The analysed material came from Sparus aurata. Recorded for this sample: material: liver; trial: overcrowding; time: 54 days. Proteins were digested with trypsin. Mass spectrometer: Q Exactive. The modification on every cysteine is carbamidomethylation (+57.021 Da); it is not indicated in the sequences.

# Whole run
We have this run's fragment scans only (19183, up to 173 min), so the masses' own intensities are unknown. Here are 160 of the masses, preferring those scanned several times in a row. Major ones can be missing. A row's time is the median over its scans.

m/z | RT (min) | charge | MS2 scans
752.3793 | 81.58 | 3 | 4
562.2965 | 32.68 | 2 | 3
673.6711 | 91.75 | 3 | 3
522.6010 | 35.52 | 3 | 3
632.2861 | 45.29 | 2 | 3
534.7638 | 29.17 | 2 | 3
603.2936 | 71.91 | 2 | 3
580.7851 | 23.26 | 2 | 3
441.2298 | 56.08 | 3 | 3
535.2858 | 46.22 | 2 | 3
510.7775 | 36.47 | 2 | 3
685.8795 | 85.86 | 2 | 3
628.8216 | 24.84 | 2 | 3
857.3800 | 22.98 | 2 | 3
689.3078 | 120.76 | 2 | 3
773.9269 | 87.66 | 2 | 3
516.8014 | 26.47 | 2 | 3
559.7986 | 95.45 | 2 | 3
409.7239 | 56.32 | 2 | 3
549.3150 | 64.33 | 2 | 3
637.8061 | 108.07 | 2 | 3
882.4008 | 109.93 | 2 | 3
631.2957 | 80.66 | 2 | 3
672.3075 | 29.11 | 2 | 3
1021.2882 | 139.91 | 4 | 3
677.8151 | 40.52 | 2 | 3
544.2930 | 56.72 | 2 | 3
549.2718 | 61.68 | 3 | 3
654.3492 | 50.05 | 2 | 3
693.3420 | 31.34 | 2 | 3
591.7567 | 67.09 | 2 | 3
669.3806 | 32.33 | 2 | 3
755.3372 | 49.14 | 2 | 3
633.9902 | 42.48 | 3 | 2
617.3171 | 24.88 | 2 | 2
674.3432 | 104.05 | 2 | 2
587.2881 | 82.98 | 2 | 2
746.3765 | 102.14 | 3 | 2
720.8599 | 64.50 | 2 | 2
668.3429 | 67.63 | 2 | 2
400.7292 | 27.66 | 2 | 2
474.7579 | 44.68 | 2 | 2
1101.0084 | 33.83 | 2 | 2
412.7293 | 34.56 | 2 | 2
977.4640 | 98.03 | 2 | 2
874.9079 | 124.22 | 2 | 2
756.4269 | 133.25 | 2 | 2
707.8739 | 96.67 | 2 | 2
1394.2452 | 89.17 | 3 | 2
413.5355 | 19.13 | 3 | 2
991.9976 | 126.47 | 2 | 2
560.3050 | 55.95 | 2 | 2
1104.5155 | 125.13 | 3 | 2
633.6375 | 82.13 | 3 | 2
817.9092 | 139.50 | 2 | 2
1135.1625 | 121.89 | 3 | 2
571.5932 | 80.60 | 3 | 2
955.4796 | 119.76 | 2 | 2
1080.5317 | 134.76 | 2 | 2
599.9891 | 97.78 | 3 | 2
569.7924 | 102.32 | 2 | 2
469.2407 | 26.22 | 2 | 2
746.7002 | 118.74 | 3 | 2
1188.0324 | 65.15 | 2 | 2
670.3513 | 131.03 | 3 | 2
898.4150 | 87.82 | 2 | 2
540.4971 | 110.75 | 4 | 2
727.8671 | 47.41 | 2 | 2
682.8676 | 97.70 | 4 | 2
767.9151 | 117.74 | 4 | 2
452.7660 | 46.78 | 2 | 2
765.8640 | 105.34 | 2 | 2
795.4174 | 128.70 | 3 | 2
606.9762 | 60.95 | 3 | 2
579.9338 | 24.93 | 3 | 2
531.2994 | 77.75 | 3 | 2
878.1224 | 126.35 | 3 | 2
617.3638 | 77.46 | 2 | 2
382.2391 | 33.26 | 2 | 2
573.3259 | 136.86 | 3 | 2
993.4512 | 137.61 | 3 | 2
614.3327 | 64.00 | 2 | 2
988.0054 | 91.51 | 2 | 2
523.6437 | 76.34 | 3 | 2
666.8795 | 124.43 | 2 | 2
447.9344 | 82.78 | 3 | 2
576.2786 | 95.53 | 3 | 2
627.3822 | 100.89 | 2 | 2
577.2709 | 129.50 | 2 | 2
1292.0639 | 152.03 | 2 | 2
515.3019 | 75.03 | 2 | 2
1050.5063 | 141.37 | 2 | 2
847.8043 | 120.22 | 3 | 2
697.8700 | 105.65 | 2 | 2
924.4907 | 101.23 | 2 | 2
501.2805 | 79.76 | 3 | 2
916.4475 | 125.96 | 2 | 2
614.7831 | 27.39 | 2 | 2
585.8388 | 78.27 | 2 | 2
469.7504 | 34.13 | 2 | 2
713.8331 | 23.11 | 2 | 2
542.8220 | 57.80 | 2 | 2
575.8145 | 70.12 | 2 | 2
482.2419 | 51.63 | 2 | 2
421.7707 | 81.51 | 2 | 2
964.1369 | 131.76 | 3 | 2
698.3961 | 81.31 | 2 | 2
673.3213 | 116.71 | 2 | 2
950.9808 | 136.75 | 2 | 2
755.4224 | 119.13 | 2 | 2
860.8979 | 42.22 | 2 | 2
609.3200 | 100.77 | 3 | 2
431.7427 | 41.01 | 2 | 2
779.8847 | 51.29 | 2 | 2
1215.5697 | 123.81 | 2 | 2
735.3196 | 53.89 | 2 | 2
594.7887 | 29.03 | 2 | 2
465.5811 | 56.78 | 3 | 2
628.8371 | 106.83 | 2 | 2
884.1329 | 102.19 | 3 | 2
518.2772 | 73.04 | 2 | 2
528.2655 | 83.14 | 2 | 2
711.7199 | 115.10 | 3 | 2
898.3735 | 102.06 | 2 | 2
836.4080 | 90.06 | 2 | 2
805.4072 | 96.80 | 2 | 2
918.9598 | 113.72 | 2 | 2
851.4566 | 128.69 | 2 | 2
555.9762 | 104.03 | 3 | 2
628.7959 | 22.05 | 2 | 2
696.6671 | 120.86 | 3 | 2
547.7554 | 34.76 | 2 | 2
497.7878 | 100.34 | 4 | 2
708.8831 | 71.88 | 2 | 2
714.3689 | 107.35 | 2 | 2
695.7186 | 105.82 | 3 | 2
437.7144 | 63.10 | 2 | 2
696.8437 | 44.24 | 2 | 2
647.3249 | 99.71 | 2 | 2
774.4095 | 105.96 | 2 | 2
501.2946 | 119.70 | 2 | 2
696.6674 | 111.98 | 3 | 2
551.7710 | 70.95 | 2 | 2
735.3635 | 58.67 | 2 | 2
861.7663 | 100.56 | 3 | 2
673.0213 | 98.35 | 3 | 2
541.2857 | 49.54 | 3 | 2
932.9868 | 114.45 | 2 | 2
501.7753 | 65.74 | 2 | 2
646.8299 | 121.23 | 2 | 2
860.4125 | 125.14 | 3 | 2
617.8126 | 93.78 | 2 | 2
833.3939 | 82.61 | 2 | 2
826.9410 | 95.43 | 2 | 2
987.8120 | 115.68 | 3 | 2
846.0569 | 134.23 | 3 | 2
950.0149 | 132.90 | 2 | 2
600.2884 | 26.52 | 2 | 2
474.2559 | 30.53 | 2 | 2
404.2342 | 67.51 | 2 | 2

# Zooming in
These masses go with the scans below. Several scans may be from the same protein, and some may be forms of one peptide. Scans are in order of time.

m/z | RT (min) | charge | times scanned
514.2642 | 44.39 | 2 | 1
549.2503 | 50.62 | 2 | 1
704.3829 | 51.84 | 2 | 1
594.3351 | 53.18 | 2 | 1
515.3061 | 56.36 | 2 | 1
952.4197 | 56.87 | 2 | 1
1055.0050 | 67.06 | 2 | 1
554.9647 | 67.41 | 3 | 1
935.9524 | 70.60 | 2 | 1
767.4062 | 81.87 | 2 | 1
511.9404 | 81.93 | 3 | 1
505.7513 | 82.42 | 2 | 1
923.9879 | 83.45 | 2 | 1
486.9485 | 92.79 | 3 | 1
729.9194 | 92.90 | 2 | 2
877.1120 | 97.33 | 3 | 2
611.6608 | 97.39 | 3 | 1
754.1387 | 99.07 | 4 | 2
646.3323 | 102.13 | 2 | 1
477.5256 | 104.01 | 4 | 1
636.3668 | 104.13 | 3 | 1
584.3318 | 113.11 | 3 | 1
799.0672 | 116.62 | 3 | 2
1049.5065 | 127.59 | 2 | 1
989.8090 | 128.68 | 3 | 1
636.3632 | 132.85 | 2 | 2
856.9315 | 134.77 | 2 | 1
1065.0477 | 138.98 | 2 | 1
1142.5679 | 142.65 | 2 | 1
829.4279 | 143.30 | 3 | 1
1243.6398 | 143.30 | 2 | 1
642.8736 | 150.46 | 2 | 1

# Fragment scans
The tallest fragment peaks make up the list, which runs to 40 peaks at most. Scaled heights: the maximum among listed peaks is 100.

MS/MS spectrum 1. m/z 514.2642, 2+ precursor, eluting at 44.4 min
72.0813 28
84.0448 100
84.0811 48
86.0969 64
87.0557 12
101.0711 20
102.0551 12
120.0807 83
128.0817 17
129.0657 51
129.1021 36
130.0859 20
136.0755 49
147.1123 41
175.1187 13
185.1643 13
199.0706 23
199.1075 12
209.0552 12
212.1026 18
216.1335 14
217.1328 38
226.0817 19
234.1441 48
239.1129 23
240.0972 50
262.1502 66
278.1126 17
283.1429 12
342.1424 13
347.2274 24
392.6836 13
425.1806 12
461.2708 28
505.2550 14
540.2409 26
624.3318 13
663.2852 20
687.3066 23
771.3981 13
Interpreted peaks:
- imm. Q-NH3, 84.04
- imm. F, 120.08
- imm. L/I, 86.10
- b2-NH3, 240.10
- imm. Y, 136.08
- y2, 234.14
- imm. K-NH3, 84.08
- y1, 147.11
- y1-H2O, 129.10
- y4, 461.27
- y3, 347.23
- b2-H2O, 239.11
- y1-NH3, 130.09
- b5-H2O, 663.29
- a1, 101.07
- int(YN), 278.11
- p-H2O^2, 505.26
- y2-H2O, 216.13
- y5, 624.33
- y6, 771.40
- imm. N, 87.06
- int(FYN), 425.18
What it could be:
1) QQFYNLSK	99%

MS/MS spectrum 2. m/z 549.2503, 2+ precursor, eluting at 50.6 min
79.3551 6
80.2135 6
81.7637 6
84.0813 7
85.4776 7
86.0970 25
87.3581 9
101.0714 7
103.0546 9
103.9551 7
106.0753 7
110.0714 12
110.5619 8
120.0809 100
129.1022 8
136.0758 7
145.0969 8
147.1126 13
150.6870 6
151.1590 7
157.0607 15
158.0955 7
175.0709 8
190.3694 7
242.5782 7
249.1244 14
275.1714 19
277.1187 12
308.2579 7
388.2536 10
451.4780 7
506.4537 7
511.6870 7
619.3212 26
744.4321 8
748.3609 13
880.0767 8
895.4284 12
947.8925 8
Interpreted peaks:
- imm. F, 120.08
- y6, 619.32
- imm. L/I, 86.10
- y3, 275.17
- int(FE-CO), 249.12
- y1, 147.11
- y7, 748.36
- y8, 895.43
- int(FE), 277.12
- y4, 388.25
- a2, 175.07
- y1-H2O, 129.10
- imm. K-NH3, 84.08
What it could be:
1) SDFEACLGAK	99%

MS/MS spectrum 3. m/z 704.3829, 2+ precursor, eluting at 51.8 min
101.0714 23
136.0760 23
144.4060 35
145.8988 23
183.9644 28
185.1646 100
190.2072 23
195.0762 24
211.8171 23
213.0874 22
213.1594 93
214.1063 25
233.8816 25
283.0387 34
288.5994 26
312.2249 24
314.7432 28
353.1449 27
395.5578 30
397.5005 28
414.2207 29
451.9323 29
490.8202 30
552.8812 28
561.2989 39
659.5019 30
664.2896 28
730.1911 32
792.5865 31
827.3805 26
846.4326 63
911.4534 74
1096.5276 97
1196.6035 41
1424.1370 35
Interpreted peaks:
- a2, 185.16
- y10, 1096.53
- b2, 213.16
- y8, 911.45
- b3, 312.22
- imm. Q, 101.07
- imm. Y, 136.08
What it could be:
1) VLVGQSNTYIASR	90%

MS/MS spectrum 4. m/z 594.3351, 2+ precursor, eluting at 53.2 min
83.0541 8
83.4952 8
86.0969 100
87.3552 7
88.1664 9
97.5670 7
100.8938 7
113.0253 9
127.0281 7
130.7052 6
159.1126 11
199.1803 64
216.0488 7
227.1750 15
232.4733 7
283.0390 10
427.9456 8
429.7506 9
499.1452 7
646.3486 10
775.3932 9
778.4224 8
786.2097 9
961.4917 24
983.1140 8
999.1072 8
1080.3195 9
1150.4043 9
Interpreted peaks:
- imm. L/I, 86.10
- a2, 199.18
- y10, 961.49
- b2, 227.18
- y7, 646.35
- y8, 775.39
What it could be:
1) IISVEGNLASGK	90%

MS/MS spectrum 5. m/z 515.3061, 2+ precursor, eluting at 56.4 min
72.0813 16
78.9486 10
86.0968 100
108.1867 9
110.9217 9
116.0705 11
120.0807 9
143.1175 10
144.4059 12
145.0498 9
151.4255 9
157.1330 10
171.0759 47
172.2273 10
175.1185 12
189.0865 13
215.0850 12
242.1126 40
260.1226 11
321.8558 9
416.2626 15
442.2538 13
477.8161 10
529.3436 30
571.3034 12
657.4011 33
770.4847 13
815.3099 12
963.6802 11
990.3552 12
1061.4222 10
Interpreted peaks:
- imm. L/I, 86.10
- b2-H2O, 171.08
- b3-H2O, 242.11
- y5, 657.40
- y4, 529.34
- y3, 416.26
- y6, 770.48
- b2, 189.09
- y1, 175.12
- b3, 260.12
What it could be:
1) STAIQLIQR	99%

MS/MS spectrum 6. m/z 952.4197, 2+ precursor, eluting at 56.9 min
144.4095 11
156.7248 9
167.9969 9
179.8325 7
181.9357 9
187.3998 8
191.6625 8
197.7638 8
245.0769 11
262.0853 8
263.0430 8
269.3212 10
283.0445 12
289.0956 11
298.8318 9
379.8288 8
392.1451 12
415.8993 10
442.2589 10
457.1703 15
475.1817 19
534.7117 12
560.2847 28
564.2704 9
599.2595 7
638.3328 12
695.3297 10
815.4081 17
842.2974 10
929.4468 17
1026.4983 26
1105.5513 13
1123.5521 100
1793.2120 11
Interpreted peaks:
- y12, 1123.55
- y5, 560.28
- y11, 1026.50
- b4-H2O, 475.18
- y10, 929.45
- y8, 815.41
- y12-H2O, 1105.55
- b3, 392.15
- b2, 245.08
- int(CQ), 289.10
- int(TC), 262.09
What it could be:
1) EDFTCQPPGGPSAPCGVK	90%

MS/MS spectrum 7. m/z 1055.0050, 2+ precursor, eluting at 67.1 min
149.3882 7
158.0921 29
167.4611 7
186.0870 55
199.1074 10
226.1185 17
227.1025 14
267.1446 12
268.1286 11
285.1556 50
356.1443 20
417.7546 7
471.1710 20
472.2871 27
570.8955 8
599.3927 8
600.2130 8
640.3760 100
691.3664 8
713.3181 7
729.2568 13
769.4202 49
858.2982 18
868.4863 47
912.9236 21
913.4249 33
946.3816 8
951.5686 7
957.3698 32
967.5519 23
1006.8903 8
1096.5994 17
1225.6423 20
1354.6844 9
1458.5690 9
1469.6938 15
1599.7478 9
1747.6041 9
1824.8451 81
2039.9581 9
Interpreted peaks:
- y6, 640.38
- y16, 1824.85
- b2, 186.09
- b3, 285.16
- y7, 769.42
- y8, 868.49
- y16^2 isotope, 913.42
- a2, 158.09
- y4, 472.29
- y9, 967.55
- y16^2, 912.92
- y11, 1225.64
- int(PEED), 471.17
- int(PEE), 356.14
- y10, 1096.60
- y13, 1469.69
- int(PE), 227.10
- int(PEEDEE), 729.26
- b3-H2O, 267.14
- b3-NH3, 268.13
- int(PE-CO), 199.11
- y12, 1354.68
- int(PEEDE), 600.21
What it could be:
1) NAVPEEDEEEVVEPAPVTR	99%

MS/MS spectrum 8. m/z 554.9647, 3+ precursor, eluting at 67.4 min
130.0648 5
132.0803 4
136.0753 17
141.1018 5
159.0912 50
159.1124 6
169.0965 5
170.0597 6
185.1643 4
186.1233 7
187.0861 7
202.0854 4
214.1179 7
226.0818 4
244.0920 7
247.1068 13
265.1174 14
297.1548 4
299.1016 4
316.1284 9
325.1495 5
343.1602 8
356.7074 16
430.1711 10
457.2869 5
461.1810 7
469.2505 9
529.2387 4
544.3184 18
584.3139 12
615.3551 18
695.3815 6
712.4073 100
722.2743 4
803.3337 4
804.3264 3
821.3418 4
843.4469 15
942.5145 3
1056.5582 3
Interpreted peaks:
- a2, 185.16
What it could be:
1) VIGPDVHEQLLSAER	60%
2) other	40%
Apparently also in the isolation window: EYWENVMPASGRPK (3+, m/z 555.27): y4 457.29, y5 544.32, y6 615.36, y7 712.41, b5 722.27, b6 821.34, y8 843.45, y9 942.51, y10 1056.56

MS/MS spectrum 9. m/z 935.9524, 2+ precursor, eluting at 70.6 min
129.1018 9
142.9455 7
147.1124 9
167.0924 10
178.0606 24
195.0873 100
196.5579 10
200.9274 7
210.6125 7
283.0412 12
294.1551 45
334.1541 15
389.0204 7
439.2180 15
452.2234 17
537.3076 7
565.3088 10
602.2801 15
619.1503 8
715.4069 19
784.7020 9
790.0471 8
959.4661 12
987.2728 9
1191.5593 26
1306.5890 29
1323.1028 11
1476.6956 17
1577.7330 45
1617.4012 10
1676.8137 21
Interpreted peaks:
- b2, 195.09
- b3, 294.16
- y14, 1577.73
- y11, 1306.59
- y10, 1191.56
- y15, 1676.81
- y6, 715.41
- y13, 1476.70
- b5, 452.22
- y8, 959.47
- b6, 565.31
- a2, 167.09
What it could be:
1) GHVTGIDMTEDQLEVAR	99%

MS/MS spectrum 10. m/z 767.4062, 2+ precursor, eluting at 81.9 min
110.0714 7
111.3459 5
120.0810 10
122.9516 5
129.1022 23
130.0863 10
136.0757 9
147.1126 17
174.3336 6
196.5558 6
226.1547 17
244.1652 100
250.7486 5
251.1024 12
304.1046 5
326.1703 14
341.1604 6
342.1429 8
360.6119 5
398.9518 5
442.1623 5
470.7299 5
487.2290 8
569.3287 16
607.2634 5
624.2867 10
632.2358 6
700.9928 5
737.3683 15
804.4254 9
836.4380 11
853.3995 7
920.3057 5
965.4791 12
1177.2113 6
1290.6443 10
Interpreted peaks:
- y2, 244.17
- y1-H2O, 129.10
- y2-H2O, 226.15
- y1, 147.11
- y5, 569.33
- b6, 737.37
- int(VEP), 326.17
- b8, 965.48
- b7, 836.44
- b11, 1290.64
- imm. F, 120.08
- y1-NH3, 130.09
- b5, 624.29
- b4, 487.23
- b3-NH3, 342.14
- imm. H, 110.07
- b3-H2O, 341.16
- b5-NH3, 607.26
What it could be:
1) NPFQHIVEPLDPK	99%

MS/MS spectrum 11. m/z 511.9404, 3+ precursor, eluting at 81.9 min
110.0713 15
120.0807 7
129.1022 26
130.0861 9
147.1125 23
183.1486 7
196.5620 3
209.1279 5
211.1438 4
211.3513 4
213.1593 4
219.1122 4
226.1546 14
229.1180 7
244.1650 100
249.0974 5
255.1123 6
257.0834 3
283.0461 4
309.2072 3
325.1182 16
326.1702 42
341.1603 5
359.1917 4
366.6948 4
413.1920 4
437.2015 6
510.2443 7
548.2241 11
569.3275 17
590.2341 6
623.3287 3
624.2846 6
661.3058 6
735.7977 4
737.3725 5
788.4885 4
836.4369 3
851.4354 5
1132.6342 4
The same neutral mass as scan 10, at another charge and at about the same time. Shared peaks include that scan's b5, b6, b7, y1, y2 and y5.
Interpreted peaks:
- y2, 244.17
- int(VEP), 326.17
- y1-H2O, 129.10
- y1, 147.11
- y5, 569.33
- imm. H, 110.07
- y2-H2O, 226.15
- y1-NH3, 130.09
- int(PL-CO), 183.15
- int(PFQH), 510.24
- int(VE), 229.12
- imm. F, 120.08
- b5, 624.28
- b6, 737.37
- b3-H2O, 341.16
- int(FQH), 413.19
- y3, 359.19
- int(IV), 213.16
- int(PL), 211.14
- b7, 836.44
- int(PFQHI), 623.33
What it could be:
1) NPFQHIVEPLDPK	99%

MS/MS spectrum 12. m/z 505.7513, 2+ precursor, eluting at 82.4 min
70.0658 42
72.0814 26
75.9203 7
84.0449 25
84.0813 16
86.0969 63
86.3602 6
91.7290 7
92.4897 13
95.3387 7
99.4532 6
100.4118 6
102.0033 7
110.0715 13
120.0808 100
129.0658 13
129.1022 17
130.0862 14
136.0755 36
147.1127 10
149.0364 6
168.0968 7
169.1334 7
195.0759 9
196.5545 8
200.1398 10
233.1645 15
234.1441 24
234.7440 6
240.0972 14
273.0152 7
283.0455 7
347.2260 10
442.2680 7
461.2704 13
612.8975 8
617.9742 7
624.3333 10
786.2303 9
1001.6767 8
Against scan 1, this peptide measures about 17.03 Da lighter. Recurring here: scan 1's y1, y2, y3, y4 and y5.
Interpreted peaks:
- imm. F, 120.08
- imm. L/I, 86.10
- imm. Y, 136.08
- a1, 84.04
- y2, 234.14
- y1-H2O, 129.10
- imm. K-NH3, 84.08
- b2, 240.10
- y1-NH3, 130.09
- y4, 461.27
- y3, 347.23
- y5, 624.33
- y1, 147.11
What it could be:
1) [Gln->pyro-Glu]-QQFYNLSK	99%

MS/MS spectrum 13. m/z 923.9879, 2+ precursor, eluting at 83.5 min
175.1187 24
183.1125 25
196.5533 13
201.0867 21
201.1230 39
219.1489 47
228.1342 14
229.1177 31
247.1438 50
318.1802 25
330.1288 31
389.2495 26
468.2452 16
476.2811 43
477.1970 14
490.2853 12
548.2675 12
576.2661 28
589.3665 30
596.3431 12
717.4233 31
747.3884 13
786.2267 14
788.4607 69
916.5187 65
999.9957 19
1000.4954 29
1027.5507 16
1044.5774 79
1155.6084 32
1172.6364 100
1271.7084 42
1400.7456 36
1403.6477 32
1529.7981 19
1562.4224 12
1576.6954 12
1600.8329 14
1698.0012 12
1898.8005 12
Interpreted peaks:
- y10, 1172.64
- y9, 1044.58
- y7, 788.46
- y8, 916.52
- b2, 247.14
- a2, 219.15
- y4, 476.28
- y11, 1271.71
- int(LS), 201.12
- y12, 1400.75
- y10-NH3, 1155.61
- y6, 717.42
- int(AEE), 330.13
- int(EV), 229.12
- y5, 589.37
- b5, 576.27
- y3, 389.25
- int(LS-H2O), 183.11
- b3, 318.18
- y1, 175.12
- int(AE), 201.09
- y13, 1529.80
- y9-NH3, 1027.55
- int(FAEE), 477.20
- int(VQ), 228.13
- y14, 1600.83
- a5, 548.27
What it could be:
1) VFAEEVQQQAQLSTIR	99%

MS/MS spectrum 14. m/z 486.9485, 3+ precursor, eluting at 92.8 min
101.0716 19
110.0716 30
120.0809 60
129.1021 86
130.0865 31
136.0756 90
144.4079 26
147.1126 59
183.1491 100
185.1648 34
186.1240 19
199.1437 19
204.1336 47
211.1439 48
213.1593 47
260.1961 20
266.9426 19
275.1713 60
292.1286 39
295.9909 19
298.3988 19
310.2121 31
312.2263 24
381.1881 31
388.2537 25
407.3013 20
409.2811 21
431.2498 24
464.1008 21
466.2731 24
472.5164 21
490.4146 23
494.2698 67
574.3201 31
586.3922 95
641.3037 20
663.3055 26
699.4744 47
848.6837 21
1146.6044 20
Interpreted peaks:
- y6, 586.39
- imm. Y, 136.08
- y1-H2O, 129.10
- y3, 275.17
- y1, 147.11
- y2, 204.13
- y7, 699.47
- b2, 292.13
- int(VPL), 310.21
- y1-NH3, 130.09
- b6, 663.31
- y4, 388.25
- int(LVV), 312.23
- int(VPLV), 409.28
- imm. Q, 101.07
- y2-H2O, 186.12
What it could be:
1) YQQSGVPLVVLAGK	99%

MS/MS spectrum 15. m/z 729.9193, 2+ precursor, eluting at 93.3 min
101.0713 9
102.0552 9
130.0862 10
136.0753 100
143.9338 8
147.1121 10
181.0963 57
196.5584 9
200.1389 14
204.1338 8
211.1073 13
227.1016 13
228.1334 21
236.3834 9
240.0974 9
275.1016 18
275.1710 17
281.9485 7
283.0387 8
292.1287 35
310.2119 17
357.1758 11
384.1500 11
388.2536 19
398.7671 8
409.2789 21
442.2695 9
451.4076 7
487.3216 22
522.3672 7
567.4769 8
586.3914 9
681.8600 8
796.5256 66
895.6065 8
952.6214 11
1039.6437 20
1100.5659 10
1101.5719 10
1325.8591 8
Same neutral mass as scan 14, in a different charge state and at about the same time. Shared peaks include scan 14's b2, y1, y2, y3, y4 and y6.
Interpreted peaks:
- imm. Y, 136.08
- y8, 796.53
- b2, 292.13
- y5, 487.32
- int(VPLV), 409.28
- y11, 1039.64
- y4, 388.25
- b2-NH3, 275.10
- int(VPL), 310.21
- y3, 275.17
- y10, 952.62
- y1-NH3, 130.09
- y1, 147.11
- y6, 586.39
- imm. Q, 101.07
- y9, 895.61
- y2, 204.13
- y8^2, 398.77
- int(PLVVL), 522.37
What it could be:
1) YQQSGVPLVVLAGK	99%

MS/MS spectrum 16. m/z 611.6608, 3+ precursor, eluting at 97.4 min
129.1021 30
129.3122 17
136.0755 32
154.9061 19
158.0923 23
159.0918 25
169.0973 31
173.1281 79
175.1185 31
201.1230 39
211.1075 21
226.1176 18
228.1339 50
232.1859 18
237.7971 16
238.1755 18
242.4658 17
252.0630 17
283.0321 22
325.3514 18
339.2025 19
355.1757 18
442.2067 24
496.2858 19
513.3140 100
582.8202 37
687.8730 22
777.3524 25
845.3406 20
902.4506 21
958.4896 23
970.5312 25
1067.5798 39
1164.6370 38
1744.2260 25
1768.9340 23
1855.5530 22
Interpreted peaks:
- y4, 513.31
- b2, 228.13
- y10, 1067.58
- y11, 1164.64
- y11^2, 582.82
- y1, 175.12
- y9, 970.53
- imm. W, 159.09
- int(PAWS), 442.21
- y1-NH3, 158.09
- b2-NH3, 211.11
- int(PQL), 339.20
- y4-NH3, 496.29
- int(PAW), 355.18
- int(PAG), 226.12
What it could be:
1) VQPAWSPPAGTEVPQLR	90%

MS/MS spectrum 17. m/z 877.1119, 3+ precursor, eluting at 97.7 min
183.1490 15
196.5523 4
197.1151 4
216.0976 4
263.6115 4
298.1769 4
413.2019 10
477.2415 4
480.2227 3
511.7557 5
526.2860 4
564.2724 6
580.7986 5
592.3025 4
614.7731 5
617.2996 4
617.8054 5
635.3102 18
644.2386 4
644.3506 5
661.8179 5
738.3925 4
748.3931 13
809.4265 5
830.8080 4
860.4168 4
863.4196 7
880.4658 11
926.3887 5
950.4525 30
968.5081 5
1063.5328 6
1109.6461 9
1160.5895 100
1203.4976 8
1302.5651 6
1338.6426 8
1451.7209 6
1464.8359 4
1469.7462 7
Interpreted peaks:
- y11, 1160.59
- y9, 950.45
- y6, 635.31
- y7, 748.39
- b9, 880.47
- int(PISD), 413.20
- b14-H2O, 1338.64
- y8, 863.42
- b15, 1469.75
- y5, 564.27
- b15-H2O, 1451.72
- y10, 1063.53
- y11^2, 580.80
- b8, 809.43
- b7-H2O, 644.35
- y4, 477.24
- int(SLP), 298.18
- int(NT), 216.10
- int(PISDI), 526.29
- y6-H2O, 617.30
What it could be:
1) AAPAHTIFASNTSSLPISDIASSTNR	90%

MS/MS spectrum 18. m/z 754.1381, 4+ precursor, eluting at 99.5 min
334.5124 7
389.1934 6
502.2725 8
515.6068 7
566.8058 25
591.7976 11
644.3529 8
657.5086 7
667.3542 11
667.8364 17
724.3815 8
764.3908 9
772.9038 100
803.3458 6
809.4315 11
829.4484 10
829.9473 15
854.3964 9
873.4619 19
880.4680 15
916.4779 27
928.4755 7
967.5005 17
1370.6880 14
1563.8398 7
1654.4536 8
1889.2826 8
Compared with scan 17, the neutral mass is about 384.21 Da heavier. The peaks in common include scan 17's b8 and b9. Shifted by that mass, divided by the ion's charge: that scan's y11^2 to 772.90 (y14^2 here).
Interpreted peaks:
- y14^2, 772.90
- y17^2, 916.48
- y10^2, 566.81
- b10, 967.50
- y12^2, 667.84
- y15^2 isotope, 829.95
- b9, 880.47
- b8, 809.43
- int(PAHTIF), 667.35
- b12^2, 591.80
- y15^2, 829.45
- y14-NH3^2, 764.39
- y13^2, 724.38
- b7-H2O, 644.35
- y14^3, 515.61
What it could be:
1) AAPAHTIFASNTSSLPISDIASSTNRLDR	90%

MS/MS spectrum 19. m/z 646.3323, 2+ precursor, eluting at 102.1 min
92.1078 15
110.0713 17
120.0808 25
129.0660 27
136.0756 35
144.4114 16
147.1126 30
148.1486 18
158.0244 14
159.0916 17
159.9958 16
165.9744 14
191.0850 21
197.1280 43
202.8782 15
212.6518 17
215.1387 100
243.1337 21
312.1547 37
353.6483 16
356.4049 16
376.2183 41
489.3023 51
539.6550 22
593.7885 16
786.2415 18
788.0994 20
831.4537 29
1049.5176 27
Interpreted peaks:
- a2, 215.14
- y5, 489.30
- y4, 376.22
- b3-H2O, 312.15
- y1, 147.11
- y8, 831.45
- b2, 243.13
What it could be:
1) EISMNDIISAAK	90%

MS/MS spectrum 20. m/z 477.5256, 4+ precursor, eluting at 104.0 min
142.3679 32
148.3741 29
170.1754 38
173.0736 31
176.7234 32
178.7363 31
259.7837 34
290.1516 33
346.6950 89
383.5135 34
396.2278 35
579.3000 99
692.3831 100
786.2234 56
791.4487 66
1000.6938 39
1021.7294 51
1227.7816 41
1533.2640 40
Interpreted peaks:
- b6, 692.38
- b5, 579.30
- b6^2, 346.70
- b7, 791.45
- b7^2, 396.23
- b5^2, 290.15
What it could be:
1) RGHEVLVLVPESSLLMK	60%
2) other	40%

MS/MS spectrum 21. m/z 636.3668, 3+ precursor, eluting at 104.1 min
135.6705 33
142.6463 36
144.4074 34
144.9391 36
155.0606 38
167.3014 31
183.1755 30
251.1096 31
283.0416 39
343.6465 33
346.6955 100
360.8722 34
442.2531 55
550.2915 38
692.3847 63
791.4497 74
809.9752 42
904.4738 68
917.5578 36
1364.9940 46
Interpreted peaks:
- b6^2, 346.70
- b7, 791.45
- y8, 904.47
- b6, 692.38
What it could be:
1) RGHEVLVLVPESSLLMK	60%
2) other	40%

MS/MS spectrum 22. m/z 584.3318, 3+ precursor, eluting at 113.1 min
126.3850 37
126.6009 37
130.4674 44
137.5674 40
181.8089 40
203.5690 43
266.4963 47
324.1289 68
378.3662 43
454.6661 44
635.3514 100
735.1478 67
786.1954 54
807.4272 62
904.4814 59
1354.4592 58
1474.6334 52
Interpreted peaks:
- b6, 635.35
- b3, 324.13
- y7, 807.43
- y8, 904.48
What it could be:
1) GHEVLVLVPESSLLMK	90%

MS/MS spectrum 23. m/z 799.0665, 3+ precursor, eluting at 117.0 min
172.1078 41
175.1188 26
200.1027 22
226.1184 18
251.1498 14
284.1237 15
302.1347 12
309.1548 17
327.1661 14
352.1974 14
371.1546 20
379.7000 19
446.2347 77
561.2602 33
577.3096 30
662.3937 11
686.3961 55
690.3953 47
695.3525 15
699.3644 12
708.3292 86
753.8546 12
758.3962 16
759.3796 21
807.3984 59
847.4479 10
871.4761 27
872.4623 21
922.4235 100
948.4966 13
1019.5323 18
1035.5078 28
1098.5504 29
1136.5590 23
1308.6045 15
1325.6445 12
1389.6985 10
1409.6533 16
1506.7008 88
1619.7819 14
Interpreted peaks:
- y8, 922.42
- y14, 1506.70
- y6, 708.33
- y4, 446.23
- y7, 807.40
- int(PQTIHL), 690.40
- a2, 172.11
- y5, 561.26
- int(PQTIH), 577.31
- y20^2, 1098.55
- y9, 1035.51
- b8-H2O, 871.48
- y1, 175.12
- y10, 1136.56
- b2, 200.10
- b8-NH3, 872.46
- b7-NH3, 759.38
- int(PTGD), 371.15
- b7-H2O^2, 379.70
- int(PQ), 226.12
- int(PQT-H2O), 309.15
- y13, 1409.65
- b7-H2O, 758.40
- y12, 1308.60
- int(PQT), 327.17
- y15, 1619.78
- int(IH), 251.15
- int(TIH), 352.20
- y14^2, 753.85
What it could be:
1) QAPQTIHLPTGDTLDVFDAAER	99%

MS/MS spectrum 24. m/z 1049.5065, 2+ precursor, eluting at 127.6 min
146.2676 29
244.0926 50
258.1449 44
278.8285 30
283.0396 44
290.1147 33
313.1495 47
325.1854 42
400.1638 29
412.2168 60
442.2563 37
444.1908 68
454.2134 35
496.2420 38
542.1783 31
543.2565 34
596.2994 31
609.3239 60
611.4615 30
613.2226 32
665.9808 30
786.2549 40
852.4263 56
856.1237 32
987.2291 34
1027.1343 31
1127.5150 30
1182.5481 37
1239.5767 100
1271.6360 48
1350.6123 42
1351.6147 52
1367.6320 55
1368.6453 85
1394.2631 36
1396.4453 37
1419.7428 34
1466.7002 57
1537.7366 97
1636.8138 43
Interpreted peaks:
- y11, 1239.58
- y14, 1537.74
- y12 isotope, 1368.65
- b5-H2O, 444.19
- y5, 609.32
- y13, 1466.70
- y7, 852.43
- y12, 1367.63
- y12-NH3 isotope, 1351.61
- y2-H2O, 258.14
- y15, 1636.81
- y12-NH3, 1350.61
- y4, 496.24
- y10, 1182.55
- b6-H2O, 543.26
- b3, 290.11
What it could be:
1) MSAATVAVQGSGWGWLGYEK	99%

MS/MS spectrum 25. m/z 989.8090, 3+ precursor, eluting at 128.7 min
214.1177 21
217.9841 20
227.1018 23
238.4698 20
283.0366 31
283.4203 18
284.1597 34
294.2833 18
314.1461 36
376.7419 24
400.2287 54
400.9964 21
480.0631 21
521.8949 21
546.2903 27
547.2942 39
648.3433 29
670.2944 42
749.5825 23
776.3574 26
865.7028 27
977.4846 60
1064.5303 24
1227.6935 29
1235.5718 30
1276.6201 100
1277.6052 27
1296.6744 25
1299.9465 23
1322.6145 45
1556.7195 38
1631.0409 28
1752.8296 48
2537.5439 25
Interpreted peaks:
- y8, 977.48
- y3, 400.23
- y16, 1752.83
- y12, 1322.61
- b6, 670.29
- y4, 547.29
- y14, 1556.72
- b3, 314.15
- int(PVS), 284.16
- y11, 1235.57
- y5, 648.34
- int(PVSYV), 546.29
- y9, 1064.53
What it could be:
1) ANQCPVPVSYVPVSFSGNSPTMTFPQR	90%

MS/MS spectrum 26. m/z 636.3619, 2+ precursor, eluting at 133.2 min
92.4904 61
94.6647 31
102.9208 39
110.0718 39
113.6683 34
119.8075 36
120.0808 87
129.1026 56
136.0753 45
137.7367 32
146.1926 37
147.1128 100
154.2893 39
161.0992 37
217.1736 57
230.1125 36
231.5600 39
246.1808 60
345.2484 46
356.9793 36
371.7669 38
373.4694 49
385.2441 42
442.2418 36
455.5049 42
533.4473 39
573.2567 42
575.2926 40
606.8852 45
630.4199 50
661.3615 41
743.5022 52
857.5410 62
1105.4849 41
Interpreted peaks:
- y1, 147.11
- y8, 857.54
- y2, 246.18
- y1-H2O, 129.10
- y7, 743.50
- y6, 630.42
- y3, 345.25
- int(LTAV), 385.24
What it could be:
1) GDIENLLTAVVK	99%

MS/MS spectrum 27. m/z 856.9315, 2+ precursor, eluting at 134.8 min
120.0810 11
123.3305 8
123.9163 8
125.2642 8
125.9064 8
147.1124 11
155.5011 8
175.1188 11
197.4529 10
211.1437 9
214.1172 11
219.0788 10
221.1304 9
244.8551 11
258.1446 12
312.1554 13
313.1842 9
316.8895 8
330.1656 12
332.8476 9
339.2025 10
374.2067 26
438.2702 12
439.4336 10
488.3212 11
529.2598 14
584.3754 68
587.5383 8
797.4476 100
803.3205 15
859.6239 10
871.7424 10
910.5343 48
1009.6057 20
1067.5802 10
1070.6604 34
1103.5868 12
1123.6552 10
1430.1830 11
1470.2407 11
Interpreted peaks:
- y7, 797.45
- y8, 910.53
- y9, 1009.61
- b7, 803.32
- int(PDV), 312.16
- y1, 175.12
- y4, 488.32
- y10, 1123.66
- a2, 219.08
What it could be:
1) DMDDLNVLPPDVLTR	90%

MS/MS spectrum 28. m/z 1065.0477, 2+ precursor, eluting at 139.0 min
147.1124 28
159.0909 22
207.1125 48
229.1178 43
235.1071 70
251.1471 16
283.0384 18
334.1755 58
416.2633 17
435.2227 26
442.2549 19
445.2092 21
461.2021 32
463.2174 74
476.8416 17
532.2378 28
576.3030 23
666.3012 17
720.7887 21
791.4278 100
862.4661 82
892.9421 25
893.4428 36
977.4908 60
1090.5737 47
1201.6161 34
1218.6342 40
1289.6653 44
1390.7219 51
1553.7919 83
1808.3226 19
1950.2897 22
Interpreted peaks:
- y7, 791.43
- y14, 1553.79
- y8, 862.47
- b4, 463.22
- b2, 235.11
- y9, 977.49
- b3, 334.18
- y13, 1390.72
- a2, 207.11
- y10, 1090.57
- y12, 1289.67
- int(VE), 229.12
- y11, 1218.63
- b8-H2O, 893.44
- y11-NH3, 1201.62
- int(APYE), 461.20
- y1, 147.11
- int(PYEAA), 532.24
- a4, 435.22
- b5, 576.30
- b4-H2O, 445.21
What it could be:
1) SFVEIYTAQLDAPYEAALK	99%

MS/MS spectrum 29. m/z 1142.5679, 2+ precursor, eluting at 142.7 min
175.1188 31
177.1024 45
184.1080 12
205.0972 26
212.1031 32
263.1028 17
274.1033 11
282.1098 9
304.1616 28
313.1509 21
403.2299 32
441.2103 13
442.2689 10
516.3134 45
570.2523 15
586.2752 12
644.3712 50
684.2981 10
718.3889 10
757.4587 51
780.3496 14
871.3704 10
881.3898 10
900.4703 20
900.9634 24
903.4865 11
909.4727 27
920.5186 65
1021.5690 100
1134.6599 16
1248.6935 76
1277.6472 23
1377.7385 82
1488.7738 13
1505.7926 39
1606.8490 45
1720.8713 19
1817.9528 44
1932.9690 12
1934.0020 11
Interpreted peaks:
- y8, 1021.57
- y11, 1377.74
- y10, 1248.69
- y7, 920.52
- y6, 757.46
- y5, 644.37
- y4, 516.31
- a2, 177.10
- y13, 1606.85
- y15, 1817.95
- y12, 1505.79
- y3, 403.23
- int(PN), 212.10
- y1, 175.12
- y2, 304.16
- y15^2, 909.47
- b2, 205.10
- y15-NH3^2, 900.96
- int(PNT), 313.15
- y15-H2O^2, 900.47
- y14, 1720.87
- int(FD), 263.10
- y9, 1134.66
- int(PNTQE), 570.25
- y12-NH3, 1488.77
- int(PNTQ), 441.21
- y16, 1932.97
- int(PN-CO), 184.11
- y7-NH3, 903.49
- int(PNTQEN), 684.30
What it could be:
1) GFFDPNTQENLTYLQLVER	99%

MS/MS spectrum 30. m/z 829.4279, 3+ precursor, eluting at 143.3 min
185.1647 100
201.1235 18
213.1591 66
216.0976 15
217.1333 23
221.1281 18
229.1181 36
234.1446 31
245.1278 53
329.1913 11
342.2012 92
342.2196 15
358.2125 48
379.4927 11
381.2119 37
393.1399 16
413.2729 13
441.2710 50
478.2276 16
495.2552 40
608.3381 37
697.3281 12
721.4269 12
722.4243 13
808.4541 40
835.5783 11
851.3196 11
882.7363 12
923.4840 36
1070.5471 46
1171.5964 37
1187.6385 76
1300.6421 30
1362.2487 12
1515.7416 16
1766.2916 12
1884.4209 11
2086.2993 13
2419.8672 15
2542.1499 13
Interpreted peaks:
- a2, 185.16
- b3, 342.20
- b2, 213.16
- b4, 441.27
- y9, 1070.55
- y7, 808.45
- y4, 495.26
- y5, 608.34
- y3, 381.21
- y10, 1171.60
- y8, 923.48
- int(VE), 229.12
- y2, 234.14
- y11, 1300.64
- int(SL), 201.12
- y13, 1515.74
- y4-NH3, 478.23
- int(SQ), 216.10
- a4, 413.27
- y6, 721.43
What it could be:
1) LVEVIGTSATSQETFDSLLNFSK	99%

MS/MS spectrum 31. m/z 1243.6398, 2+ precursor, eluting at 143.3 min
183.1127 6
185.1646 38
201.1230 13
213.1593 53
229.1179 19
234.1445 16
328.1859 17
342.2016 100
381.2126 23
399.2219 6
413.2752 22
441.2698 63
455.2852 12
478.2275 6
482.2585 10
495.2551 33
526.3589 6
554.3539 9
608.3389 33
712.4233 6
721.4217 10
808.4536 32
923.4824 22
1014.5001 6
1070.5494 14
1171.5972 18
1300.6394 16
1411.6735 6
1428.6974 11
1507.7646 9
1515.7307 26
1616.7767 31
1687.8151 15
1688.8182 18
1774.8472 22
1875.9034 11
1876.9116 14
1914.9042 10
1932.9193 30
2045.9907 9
Same neutral mass as scan 30, in a different charge state and at about the same time. Recurring here: scan 30's y5, y6, y7, y8, y9, y10, y11 and y13.
Interpreted peaks:
- b3, 342.20
- b4, 441.27
- b2, 213.16
- a2, 185.16
- y5, 608.34
- y4, 495.26
- y7, 808.45
- y14, 1616.78
- y18, 1932.92
- y13, 1515.73
- y3, 381.21
- a4, 413.28
- y8, 923.48
- y16, 1774.85
- int(VE), 229.12
- y10, 1171.60
- y15 isotope, 1688.82
- int(VEV), 328.19
- y2, 234.14
- y11, 1300.64
- y15, 1687.82
- y9, 1070.55
- y17 isotope, 1876.91
- int(SL), 201.12
- y12, 1428.70
- y17, 1875.90
- y18-H2O, 1914.90
- y6, 721.42
- b5, 554.35
- y19, 2045.99
- y4-NH3, 478.23
- a5, 526.36
- b7, 712.42
- y19-H2O^2, 1014.50
- int(EVIG), 399.22
- int(SL-H2O), 183.11
- y12-NH3, 1411.67
What it could be:
1) LVEVIGTSATSQETFDSLLNFSK	99%

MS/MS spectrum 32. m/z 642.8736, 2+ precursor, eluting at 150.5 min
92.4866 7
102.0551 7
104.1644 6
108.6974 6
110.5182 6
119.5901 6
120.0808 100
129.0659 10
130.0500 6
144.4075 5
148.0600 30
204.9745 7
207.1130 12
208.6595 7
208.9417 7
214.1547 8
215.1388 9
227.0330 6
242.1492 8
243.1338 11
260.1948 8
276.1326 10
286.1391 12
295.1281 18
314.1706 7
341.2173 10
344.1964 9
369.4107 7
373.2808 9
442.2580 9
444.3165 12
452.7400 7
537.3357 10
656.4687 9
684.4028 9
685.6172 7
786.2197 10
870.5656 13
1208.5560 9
Interpreted peaks:
- y8, 870.57
- b3, 286.14
- y4, 444.32
- y3, 373.28
- y6, 656.47
- y2, 260.19
- imm. E, 102.06
What it could be:
1) GDLEDVVLALLK	90%

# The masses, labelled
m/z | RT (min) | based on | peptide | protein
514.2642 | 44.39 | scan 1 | QQFYNLSK | ACO1
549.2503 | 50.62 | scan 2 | SDFEACLGAK | ACO1
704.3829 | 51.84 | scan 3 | VLVGQSNTYIASR | CARS1
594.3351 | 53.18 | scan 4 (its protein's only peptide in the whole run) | IISVEGNLASGK | NDUFA10 (rests on one peptide)
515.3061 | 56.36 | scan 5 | STAIQLIQR | ABCB11
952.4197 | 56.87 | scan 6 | EDFTCQPPGGPSAPCGVK | AS3MT
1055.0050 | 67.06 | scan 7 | NAVPEEDEEEVVEPAPVTR | ABCB11
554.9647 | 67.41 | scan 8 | VIGPDVHEQLLSAER (uncertain) | EPPK1, if the peptide is right
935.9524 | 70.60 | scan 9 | GHVTGIDMTEDQLEVAR | AS3MT
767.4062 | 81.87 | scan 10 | NPFQHIVEPLDPK | ACO1
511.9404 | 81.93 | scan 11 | NPFQHIVEPLDPK | ACO1
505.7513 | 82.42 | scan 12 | [Gln->pyro-Glu]-QQFYNLSK | ACO1
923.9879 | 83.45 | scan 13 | VFAEEVQQQAQLSTIR | EIF3L
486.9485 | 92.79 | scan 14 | YQQSGVPLVVLAGK | ACO1
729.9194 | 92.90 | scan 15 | YQQSGVPLVVLAGK | ACO1
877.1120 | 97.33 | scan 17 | AAPAHTIFASNTSSLPISDIASSTNR | HADH
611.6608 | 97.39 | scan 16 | VQPAWSPPAGTEVPQLR | CARS1
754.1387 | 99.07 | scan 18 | AAPAHTIFASNTSSLPISDIASSTNRLDR | HADH
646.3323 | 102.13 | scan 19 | EISMNDIISAAK | ABCB11
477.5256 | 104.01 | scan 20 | RGHEVLVLVPESSLLMK (uncertain) | UGT1A1, if the peptide is right
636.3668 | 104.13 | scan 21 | RGHEVLVLVPESSLLMK (uncertain) | UGT1A1, if the peptide is right
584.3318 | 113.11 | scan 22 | GHEVLVLVPESSLLMK | UGT1A1
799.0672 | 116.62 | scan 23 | QAPQTIHLPTGDTLDVFDAAER | ACO1
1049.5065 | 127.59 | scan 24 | MSAATVAVQGSGWGWLGYEK | Mn-SOD
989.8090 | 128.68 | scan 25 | ANQCPVPVSYVPVSFSGNSPTMTFPQR | UGT1A1
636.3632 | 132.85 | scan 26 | GDIENLLTAVVK | ANXA1
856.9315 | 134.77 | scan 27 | DMDDLNVLPPDVLTR | CARS1
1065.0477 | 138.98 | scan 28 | SFVEIYTAQLDAPYEAALK | ABCB11
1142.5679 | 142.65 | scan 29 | GFFDPNTQENLTYLQLVER | EPPK1
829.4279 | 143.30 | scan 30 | LVEVIGTSATSQETFDSLLNFSK | HADH
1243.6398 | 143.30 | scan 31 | LVEVIGTSATSQETFDSLLNFSK | HADH
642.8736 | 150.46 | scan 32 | GDLEDVVLALLK | ANXA1

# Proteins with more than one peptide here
- Scans 1, 2, 10, 11, 12, 14, 15 and 23: 5 peptides of Cytoplasmic aconitate hydratase (ACO1, A0A671UBD4). These scans cover residues 16-28, 32-39, 400-409 and 750-785 of its 903 residues.
- Scans 3, 16 and 27: 3 peptides of Cysteine--tRNA ligase, cytoplasmic (CARS1, A0A671X7I1). These scans cover residues 86-102, 298-312 and 589-601 of its 816 residues.
- Scans 5, 7, 19 and 28: 4 peptides of Bile salt export pump (ABCB11, A0A671Y7U9). These scans cover residues 487-495, 757-775, 990-1008 and 1214-1225 of its 1353 residues.
- Scans 6 and 9: 2 peptides of Arsenite methyltransferase (AS3MT, A0A671TYC6). These scans cover residues 104-120 and 322-339 of its 376 residues.
- Scans 17, 18, 30 and 31: 3 peptides of 3-hydroxyacyl-CoA dehydrogenase (HADH, A0A671WSK9). These scans cover residues 132-160 and 175-197 of its 313 residues.
- Scans 22 and 25: 2 peptides of UDP-glucuronosyltransferase (UGT1A1, A0A671XNX3). These scans cover residues 53-68 and 182-208 of its 528 residues. Scans 20 and 21 may belong here too.
- Scans 26 and 32: 2 peptides of Annexin (ANXA1, A0A671W6F6). These scans cover residues 128-139 and 282-293 of its 370 residues.